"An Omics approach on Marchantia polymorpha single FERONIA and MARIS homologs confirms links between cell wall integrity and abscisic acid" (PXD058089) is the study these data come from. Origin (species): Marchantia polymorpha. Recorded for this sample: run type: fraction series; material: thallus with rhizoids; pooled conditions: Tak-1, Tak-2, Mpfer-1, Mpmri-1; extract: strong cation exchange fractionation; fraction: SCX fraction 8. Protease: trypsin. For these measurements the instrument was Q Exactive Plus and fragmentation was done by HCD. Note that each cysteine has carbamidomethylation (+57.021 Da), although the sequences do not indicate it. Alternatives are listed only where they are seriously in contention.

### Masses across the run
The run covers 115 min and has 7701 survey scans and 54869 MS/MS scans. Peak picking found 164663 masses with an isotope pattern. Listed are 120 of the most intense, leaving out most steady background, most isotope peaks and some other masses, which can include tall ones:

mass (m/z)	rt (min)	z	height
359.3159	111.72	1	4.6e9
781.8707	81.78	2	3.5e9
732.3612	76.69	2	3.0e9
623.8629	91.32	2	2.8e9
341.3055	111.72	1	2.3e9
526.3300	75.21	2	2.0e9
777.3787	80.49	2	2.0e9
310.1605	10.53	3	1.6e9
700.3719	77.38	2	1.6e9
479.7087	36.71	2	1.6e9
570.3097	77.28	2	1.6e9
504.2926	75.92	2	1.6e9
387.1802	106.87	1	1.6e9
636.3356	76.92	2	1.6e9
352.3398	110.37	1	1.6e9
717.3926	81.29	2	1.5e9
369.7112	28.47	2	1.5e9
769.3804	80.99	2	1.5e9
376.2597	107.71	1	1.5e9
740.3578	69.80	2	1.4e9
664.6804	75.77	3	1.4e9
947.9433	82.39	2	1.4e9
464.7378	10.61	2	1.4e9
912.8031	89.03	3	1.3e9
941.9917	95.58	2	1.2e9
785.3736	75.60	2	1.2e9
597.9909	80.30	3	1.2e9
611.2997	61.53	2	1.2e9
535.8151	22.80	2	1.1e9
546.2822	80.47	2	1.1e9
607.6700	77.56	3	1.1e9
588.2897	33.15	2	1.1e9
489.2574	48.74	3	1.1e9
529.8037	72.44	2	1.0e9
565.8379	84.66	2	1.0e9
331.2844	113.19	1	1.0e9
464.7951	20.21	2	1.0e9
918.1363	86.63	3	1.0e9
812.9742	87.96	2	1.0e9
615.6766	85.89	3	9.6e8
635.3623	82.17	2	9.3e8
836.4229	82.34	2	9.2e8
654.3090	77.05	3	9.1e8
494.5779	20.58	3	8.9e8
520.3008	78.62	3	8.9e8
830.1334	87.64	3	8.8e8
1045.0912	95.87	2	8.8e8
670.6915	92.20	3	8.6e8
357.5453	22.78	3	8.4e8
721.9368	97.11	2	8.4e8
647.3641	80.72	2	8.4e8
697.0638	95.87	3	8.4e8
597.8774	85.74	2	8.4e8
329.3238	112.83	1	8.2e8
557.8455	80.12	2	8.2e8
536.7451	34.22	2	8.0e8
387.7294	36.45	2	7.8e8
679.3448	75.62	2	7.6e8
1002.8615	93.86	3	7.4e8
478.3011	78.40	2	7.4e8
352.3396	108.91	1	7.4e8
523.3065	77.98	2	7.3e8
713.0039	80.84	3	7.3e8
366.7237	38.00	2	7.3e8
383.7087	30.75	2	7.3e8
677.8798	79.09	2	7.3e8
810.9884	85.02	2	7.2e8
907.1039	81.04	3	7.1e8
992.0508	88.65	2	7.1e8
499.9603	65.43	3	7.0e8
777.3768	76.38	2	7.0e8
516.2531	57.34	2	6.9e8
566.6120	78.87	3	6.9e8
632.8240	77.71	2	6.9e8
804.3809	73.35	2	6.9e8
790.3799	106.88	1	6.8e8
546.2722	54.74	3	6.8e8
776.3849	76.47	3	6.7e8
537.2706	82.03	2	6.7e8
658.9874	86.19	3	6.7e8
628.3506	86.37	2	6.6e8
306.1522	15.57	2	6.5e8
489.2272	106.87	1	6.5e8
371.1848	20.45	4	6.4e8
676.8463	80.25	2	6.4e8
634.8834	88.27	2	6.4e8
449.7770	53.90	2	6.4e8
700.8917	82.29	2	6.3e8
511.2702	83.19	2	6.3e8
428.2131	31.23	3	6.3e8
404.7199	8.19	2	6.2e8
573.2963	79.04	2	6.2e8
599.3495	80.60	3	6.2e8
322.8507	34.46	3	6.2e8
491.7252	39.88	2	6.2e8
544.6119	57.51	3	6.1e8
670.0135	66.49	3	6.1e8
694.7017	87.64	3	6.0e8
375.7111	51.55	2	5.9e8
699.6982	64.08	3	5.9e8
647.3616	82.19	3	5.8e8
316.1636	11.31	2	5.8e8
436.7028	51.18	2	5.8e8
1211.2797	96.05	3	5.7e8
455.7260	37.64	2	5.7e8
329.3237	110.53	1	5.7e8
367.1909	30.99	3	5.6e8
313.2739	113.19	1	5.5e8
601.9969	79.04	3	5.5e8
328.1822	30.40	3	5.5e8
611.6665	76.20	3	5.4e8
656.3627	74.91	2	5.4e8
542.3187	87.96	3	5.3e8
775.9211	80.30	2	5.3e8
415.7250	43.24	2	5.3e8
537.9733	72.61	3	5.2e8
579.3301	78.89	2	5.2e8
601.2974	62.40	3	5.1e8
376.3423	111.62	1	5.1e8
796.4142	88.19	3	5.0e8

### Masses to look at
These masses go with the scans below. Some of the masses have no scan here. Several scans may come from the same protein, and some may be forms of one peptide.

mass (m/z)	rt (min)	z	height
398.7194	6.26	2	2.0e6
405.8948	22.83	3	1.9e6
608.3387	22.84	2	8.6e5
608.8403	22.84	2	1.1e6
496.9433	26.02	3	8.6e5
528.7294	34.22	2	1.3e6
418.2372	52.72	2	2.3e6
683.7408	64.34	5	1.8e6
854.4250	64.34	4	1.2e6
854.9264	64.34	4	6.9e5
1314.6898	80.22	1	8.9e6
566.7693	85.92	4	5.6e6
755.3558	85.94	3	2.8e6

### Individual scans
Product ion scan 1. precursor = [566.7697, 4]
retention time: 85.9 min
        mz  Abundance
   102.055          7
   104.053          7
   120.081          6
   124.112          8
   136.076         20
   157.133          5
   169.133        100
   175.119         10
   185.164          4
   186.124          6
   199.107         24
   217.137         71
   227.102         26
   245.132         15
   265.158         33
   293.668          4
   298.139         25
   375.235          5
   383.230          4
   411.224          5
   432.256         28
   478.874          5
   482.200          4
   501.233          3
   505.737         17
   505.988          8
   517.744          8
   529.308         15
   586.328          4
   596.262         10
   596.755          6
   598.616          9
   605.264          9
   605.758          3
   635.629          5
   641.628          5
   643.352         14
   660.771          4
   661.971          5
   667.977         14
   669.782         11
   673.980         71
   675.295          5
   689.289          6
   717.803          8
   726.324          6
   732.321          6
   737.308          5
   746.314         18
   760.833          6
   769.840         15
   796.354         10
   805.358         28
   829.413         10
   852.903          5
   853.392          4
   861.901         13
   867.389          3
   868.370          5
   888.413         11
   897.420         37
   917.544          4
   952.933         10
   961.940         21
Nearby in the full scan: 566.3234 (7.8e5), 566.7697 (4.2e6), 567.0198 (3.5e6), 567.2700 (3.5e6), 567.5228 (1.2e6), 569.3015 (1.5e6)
Top hit: LMPEAIASIENVEGEGGPGSLR + a calcium ion in place of two protons (+37.947 Da) (site open) (confidence 90%)
Source protein: Bet v I/Major latex protein domain-containing protein (AXG93_4776s1200, A0A176VV36)
Fragment assignments: E immonium (102.055) | M immonium (104.053) | y1 (175.119) | int(PE-CO) (199.107) | a2 (217.137) | int(PE) (227.102) | b2 (245.132) | y5++ (265.158) | y6++ (293.668) | int(PEA) (298.139) | y3 (375.235) | int(PEAI) (411.224) | y4 (432.256) | y20++++ (505.737) | y20++++ isotope (505.988) | y5 (529.308) | y6 (586.328) | y12-H2O++ (596.262) | y12++ (605.264) | y7 (643.352) | y13-H2O++ (660.771) | y13++ (669.782) | y14++ (726.324) | y15-H2O++ (760.833) | y15++ (769.840) | y16-H2O++ (796.354) | y16++ (805.358) | y9 (829.413) | y17-H2O++ (852.903) | y17-NH3++ (853.392) | y17++ (861.901) | y18-H2O++ (888.413) | y18++ (897.420) | y19-H2O++ (952.933) | y19++ (961.940)

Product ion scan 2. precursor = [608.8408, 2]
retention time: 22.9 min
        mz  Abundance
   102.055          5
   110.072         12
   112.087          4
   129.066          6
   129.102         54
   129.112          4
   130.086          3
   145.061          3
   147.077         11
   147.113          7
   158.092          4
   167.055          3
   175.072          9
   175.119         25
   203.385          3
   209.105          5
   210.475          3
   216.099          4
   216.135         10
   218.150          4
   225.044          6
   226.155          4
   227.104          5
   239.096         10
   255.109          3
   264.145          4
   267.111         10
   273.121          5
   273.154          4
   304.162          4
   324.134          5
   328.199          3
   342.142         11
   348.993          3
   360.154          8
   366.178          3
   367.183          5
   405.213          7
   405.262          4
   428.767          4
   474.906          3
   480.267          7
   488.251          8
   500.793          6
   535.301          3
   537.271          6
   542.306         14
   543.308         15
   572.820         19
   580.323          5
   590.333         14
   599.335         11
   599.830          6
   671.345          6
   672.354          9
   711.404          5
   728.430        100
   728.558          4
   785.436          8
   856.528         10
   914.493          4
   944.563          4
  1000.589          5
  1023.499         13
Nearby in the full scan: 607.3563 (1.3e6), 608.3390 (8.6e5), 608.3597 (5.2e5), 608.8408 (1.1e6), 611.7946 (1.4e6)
Top hit: AGSGSKPLLTER selected as M+1 (confidence 99%)
Source protein: Serine incorporator (AXG93_4888s1080, A0A176VHF5)
Fragment assignments: E immonium (102.055) | R-NH3 immonium (112.087) | b2 (129.066) | int(GS) (145.061) | y1-NH3 (158.092) | y1 (175.119) | b3 (216.099) | int(SK) (216.135) | int(KP) (226.155) | b4-H2O (255.109) | b4 (273.121) | int(GSK) (273.154) | y2 (304.162) | b5-H2O (342.142) | b5 (360.154) | y3 (405.213) | y7++ (428.767) | b6 (488.251) | y9++ (500.793) | y10-H2O++ (535.301) | y11++ (572.820) | prec-H2O++ (599.335) | prec-NH3++ (599.830) | y6-NH3 (711.404) | y6 (728.430) | y7 (856.528) | y9 (1000.589)

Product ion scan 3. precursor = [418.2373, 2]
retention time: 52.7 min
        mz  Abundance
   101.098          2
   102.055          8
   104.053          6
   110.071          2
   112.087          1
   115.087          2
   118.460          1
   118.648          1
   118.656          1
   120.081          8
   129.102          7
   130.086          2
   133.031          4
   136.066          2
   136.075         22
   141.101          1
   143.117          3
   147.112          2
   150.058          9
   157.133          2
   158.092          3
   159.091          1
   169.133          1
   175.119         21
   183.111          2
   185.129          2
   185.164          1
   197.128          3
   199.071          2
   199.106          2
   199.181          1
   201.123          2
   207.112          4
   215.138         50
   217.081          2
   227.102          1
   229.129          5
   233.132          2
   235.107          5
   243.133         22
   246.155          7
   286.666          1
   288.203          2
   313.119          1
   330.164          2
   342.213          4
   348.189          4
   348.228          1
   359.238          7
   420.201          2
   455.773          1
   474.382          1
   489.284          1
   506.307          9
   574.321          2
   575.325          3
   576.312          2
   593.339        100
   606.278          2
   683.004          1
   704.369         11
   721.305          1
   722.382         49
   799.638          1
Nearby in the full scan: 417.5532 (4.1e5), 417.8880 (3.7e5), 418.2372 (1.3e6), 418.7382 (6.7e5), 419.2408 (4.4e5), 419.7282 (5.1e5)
Top hit: IESFLAR (confidence 99%)
Source protein: DUF4408 domain-containing protein (AXG93_1864s1380, A0A176WPG6)
Fragment assignments: E immonium (102.055) | R-NH3 immonium (112.087) | F immonium (120.081) | int(LA-CO) (157.133) | y1-NH3 (158.092) | y1 (175.119) | int(LA) (185.129) | int(ES-H2O) (199.071) | int(SF-CO) (207.112) | a2 (215.138) | int(ES) (217.081) | y2-NH3 (229.129) | int(SF) (235.107) | b2 (243.133) | y2 (246.155) | b3 (330.164) | y3-NH3 (342.213) | int(SFL) (348.189) | y3 (359.238) | y4-NH3 (489.284) | y4 (506.307) | y5-H2O (575.325) | y5-NH3 (576.312) | y5 (593.339) | y6-H2O (704.369) | y6 (722.382)

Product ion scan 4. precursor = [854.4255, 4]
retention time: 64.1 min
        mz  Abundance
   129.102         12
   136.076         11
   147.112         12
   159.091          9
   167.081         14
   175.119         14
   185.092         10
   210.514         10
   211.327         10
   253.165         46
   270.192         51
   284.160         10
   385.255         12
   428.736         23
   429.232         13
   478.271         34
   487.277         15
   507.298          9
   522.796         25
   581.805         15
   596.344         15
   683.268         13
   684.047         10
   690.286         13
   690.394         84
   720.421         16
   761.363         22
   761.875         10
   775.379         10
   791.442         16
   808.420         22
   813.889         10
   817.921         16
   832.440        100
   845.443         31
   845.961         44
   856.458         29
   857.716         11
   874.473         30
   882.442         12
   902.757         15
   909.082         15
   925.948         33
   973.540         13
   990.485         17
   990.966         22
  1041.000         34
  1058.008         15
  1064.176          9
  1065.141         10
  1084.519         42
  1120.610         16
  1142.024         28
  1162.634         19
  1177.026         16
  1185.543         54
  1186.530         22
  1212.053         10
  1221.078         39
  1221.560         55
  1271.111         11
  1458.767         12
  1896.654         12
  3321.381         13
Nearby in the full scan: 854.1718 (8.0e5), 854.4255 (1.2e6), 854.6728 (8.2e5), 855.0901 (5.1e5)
Top hit: IRPPPEPSVASDSTESEITEEPKEPDALHQK selected as M+1 (confidence 99%)
Source protein: DUF4408 domain-containing protein (AXG93_1864s1380, A0A176WPG6)
Fragment assignments: y1-H2O (129.102) | y1 (147.112) | int(PS-H2O) (167.081) | b3-H2O++ (175.119) | int(PS) (185.092) | b2-NH3 (253.165) | b2 (270.192) | int(PSV) (284.160) | b8-H2O++ (428.736) | b8-NH3++ (429.232) | b9-H2O++ (478.271) | b9++ (487.277) | b10++ (522.796) | y10++ (581.805) | y5 (596.344) | b6 (690.394) | y7 (808.420) | y14++ (817.921) | b8-H2O (856.458) | b8 (874.473) | y15++ (882.442) | y16++ (925.948) | b9 (973.540) | y17++ (990.485) | y18++ (1041.000) | y19++ (1084.519) | y20++ (1142.024) | y10 (1162.634) | y21-NH3++ (1177.026) | y21++ (1185.543) | y22-H2O++ (1212.053) | y22++ (1221.078)

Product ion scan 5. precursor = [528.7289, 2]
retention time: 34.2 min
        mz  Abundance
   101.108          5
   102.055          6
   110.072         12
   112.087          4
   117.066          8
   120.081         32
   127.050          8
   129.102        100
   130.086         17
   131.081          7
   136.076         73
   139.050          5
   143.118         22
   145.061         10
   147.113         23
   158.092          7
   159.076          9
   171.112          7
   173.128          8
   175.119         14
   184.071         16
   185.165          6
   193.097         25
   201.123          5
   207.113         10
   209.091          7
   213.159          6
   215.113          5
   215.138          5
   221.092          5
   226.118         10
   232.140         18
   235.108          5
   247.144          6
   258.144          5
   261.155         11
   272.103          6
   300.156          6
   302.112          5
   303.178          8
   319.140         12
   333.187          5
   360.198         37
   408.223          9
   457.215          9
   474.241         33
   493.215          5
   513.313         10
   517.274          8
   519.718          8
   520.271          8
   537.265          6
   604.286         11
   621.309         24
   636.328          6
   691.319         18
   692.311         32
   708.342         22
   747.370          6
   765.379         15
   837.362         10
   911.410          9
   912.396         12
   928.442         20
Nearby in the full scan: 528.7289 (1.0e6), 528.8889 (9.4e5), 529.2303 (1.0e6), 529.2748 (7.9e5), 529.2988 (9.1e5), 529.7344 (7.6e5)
Top hit: not identified

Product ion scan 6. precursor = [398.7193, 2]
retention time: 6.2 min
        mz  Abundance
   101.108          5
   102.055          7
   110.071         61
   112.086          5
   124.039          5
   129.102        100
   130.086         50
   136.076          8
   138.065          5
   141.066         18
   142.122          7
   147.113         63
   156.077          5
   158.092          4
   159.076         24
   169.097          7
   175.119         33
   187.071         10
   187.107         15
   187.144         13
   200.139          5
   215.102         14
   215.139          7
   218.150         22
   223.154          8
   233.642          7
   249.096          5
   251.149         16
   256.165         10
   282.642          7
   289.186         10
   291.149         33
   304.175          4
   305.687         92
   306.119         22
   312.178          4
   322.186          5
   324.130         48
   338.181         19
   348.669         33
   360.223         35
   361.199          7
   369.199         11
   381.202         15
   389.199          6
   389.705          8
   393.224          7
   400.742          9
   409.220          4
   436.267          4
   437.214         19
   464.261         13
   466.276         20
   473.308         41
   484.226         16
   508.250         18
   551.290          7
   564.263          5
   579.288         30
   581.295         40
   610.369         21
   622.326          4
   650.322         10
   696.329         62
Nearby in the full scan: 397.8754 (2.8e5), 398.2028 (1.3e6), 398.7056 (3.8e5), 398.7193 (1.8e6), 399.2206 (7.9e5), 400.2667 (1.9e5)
Top hit: not identified

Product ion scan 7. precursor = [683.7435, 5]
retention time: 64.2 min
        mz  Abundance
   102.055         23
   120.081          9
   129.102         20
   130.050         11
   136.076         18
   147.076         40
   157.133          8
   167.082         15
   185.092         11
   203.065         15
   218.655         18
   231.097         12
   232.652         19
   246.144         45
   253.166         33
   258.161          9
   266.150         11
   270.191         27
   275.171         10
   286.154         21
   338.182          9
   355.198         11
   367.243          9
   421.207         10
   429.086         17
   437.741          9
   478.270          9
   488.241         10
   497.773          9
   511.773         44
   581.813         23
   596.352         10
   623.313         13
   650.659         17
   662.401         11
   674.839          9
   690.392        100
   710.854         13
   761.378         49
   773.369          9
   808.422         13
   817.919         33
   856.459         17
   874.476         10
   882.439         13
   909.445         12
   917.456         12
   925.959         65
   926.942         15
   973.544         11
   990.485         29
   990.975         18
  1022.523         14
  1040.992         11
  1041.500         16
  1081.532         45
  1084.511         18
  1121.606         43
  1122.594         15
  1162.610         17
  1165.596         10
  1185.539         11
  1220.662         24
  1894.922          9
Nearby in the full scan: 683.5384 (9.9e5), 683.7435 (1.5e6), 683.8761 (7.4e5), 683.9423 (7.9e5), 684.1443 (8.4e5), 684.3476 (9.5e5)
Top hit: IRPPPEPSVASDSTESEITEEPKEPDALHQK selected as M+1 (confidence 99%)
Source protein: DUF4408 domain-containing protein (AXG93_1864s1380, A0A176WPG6)
Fragment assignments: E immonium (102.055) | y1-H2O (129.102) | int(PS-H2O) (167.082) | int(PS) (185.092) | int(SD) (203.065) | int(TE) (231.097) | b4++ (232.652) | b2-NH3 (253.166) | b2 (270.191) | y2 (275.171) | int(EPK) (355.198) | b3 (367.243) | int(PPPE) (421.207) | b8++ (437.741) | b9-H2O++ (478.270) | y10++ (581.813) | y5 (596.352) | a6 (662.401) | b6 (690.392) | y12++ (710.854) | y13++ (761.378) | b15-H2O++ (773.369) | y7 (808.422) | y14++ (817.919) | b8-H2O (856.459) | b8 (874.476) | y15++ (882.439) | y16-NH3++ (917.456) | y16++ (925.959) | b9 (973.544) | y17++ (990.485) | y18++ (1040.992) | y18++ isotope (1041.500) | y19++ (1084.511) | y10 (1162.610) | y21++ (1185.539)

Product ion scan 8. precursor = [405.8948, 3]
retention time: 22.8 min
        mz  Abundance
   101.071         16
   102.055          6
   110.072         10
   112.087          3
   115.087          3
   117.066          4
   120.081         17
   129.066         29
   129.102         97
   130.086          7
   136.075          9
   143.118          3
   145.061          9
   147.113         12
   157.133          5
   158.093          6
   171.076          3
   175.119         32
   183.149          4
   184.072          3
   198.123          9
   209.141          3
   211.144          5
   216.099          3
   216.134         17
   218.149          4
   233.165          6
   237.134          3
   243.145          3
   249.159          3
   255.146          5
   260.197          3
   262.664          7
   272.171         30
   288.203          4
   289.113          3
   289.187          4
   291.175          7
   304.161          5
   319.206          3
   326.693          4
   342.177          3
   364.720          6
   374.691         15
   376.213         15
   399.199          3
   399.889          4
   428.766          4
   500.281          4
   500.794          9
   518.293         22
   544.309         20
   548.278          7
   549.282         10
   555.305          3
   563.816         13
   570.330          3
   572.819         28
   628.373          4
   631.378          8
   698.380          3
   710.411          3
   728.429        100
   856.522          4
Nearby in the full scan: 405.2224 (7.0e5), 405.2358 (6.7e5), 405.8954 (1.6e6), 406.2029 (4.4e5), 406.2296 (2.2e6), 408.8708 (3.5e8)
Top hit: AGSGSKPLLTER (confidence 99%)
Source protein: Serine incorporator (AXG93_4888s1080, A0A176VHF5)
Fragment assignments: a2 (101.071) | E immonium (102.055) | R-NH3 immonium (112.087) | int(GS-CO) (117.066) | b2 (129.066) | int(GS) (145.061) | y1-NH3 (158.093) | y1 (175.119) | int(PL-CO) (183.149) | int(SK-H2O) (198.123) | int(PL) (211.144) | b3 (216.099) | int(SK) (216.134) | int(GSGS) (289.113) | y2 (304.161) | y6++ (364.720) | prec-H2O+++ (399.889) | y7++ (428.766) | y4-H2O (500.281) | y9++ (500.794) | y4 (518.293) | y10++ (544.309) | y11-H2O++ (563.816) | y11++ (572.819) | y5 (631.378) | b8 (698.380) | y6 (728.429) | y7 (856.522)

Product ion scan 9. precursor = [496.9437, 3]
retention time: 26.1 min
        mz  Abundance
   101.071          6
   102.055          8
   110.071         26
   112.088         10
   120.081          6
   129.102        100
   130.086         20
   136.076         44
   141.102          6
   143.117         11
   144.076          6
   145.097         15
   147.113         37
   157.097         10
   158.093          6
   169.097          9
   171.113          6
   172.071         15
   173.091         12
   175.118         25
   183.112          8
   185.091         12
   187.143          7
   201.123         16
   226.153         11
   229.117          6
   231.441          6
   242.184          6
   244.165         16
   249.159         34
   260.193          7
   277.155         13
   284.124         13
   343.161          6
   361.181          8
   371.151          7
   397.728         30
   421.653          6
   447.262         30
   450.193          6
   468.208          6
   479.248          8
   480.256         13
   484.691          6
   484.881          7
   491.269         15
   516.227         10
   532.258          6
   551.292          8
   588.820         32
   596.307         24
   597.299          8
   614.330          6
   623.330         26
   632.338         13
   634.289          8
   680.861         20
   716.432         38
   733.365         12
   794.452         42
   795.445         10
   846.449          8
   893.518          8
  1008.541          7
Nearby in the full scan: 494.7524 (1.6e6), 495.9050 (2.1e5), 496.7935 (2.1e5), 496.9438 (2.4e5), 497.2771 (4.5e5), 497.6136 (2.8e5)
Top hit: KPSPADVPERPAPK (confidence 99%)
Source protein: DUF4408 domain-containing protein (AXG93_1864s1380, A0A176WPG6)
Fragment assignments: E immonium (102.055) | R-NH3 immonium (112.088) | y1-H2O (129.102) | y1-NH3 (130.086) | y1 (147.113) | b3++ (157.097) | b2 (226.153) | y2 (244.165) | int(PAD) (284.124) | y7++ (397.728) | y8++ (447.262) | int(PSPAD) (468.208) | int(PERP) (480.256) | prec-NH3+++ (491.269) | int(PERPA) (551.292) | y11++ (588.820) | b6 (596.307) | b12-H2O++ (614.330) | b12++ (623.330) | y12++ (632.338) | y13++ (680.861) | y7 (794.452) | y8 (893.518) | y9 (1008.541)

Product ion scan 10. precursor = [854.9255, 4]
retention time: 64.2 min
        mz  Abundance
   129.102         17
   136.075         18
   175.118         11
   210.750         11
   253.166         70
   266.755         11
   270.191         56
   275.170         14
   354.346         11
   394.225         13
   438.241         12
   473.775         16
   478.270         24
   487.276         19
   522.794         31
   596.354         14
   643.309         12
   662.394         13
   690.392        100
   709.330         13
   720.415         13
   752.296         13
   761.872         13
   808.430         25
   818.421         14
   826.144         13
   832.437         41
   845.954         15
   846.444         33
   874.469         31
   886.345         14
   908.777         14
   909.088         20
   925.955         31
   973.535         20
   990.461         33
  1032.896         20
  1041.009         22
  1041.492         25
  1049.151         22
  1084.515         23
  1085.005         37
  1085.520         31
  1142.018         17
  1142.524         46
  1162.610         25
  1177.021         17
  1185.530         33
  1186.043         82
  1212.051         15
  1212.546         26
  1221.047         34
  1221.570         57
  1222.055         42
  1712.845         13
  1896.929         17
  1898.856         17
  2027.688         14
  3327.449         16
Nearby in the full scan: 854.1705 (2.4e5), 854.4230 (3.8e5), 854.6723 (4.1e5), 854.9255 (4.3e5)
Top hit: IRPPPEPSVASDSTESEITEEPKEPDALHQK selected as M+3 (confidence 90%)
Source protein: DUF4408 domain-containing protein (AXG93_1864s1380, A0A176WPG6)
Fragment assignments: y1-H2O (129.102) | b3-H2O++ (175.118) | b2-NH3 (253.166) | b2 (270.191) | y2 (275.170) | b7++ (394.225) | b9-H2O++ (478.270) | b9++ (487.276) | b10++ (522.794) | y5 (596.354) | a6 (662.394) | b6 (690.392) | y7 (808.430) | b8 (874.469) | y25+++ (908.777) | y16++ (925.955) | b9 (973.535) | y18++ (1041.009) | y19++ (1084.515) | y20++ (1142.018) | y20++ isotope (1142.524) | y10 (1162.610) | y21-NH3++ (1177.021) | y21++ (1185.530) | y22-H2O++ (1212.051) | y22-NH3++ (1212.546) | y22++ (1221.047)

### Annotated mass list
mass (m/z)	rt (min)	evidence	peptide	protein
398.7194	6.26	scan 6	unassigned	-
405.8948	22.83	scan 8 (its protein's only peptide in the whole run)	AGSGSKPLLTER	Serine incorporator (A0A176VHF5) (rests on one peptide)
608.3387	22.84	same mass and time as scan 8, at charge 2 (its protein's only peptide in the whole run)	AGSGSKPLLTER	Serine incorporator (A0A176VHF5) (rests on one peptide)
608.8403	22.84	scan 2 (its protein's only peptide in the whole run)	AGSGSKPLLTER selected as M+1	Serine incorporator (A0A176VHF5) (rests on one peptide)
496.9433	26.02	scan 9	KPSPADVPERPAPK	DUF4408 domain-containing protein (A0A176WPG6)
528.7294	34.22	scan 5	unassigned	-
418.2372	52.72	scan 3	IESFLAR	DUF4408 domain-containing protein (A0A176WPG6)
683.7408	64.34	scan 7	IRPPPEPSVASDSTESEITEEPKEPDALHQK selected as M+1	DUF4408 domain-containing protein (A0A176WPG6)
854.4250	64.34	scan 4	IRPPPEPSVASDSTESEITEEPKEPDALHQK selected as M+1	DUF4408 domain-containing protein (A0A176WPG6)
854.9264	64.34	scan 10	IRPPPEPSVASDSTESEITEEPKEPDALHQK selected as M+3	DUF4408 domain-containing protein (A0A176WPG6)
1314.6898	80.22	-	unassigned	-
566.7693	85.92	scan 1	LMPEAIASIENVEGEGGPGSLR, carrying a calcium ion in place of two protons (+37.947 Da) at an undetermined site	Bet v I/Major latex protein domain-containing protein (A0A176VV36)
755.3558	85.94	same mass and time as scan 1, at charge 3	LMPEAIASIENVEGEGGPGSLR with a calcium ion in place of two protons (+37.947 Da) (unlocalised)	Bet v I/Major latex protein domain-containing protein (A0A176VV36)

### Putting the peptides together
- Scans 3, 4, 7, 9 and 10: 3 peptides of DUF4408 domain-containing protein (AXG93_1864s1380, A0A176WPG6). These scans cover residues 508-521 and 832-869 of its 933 residues.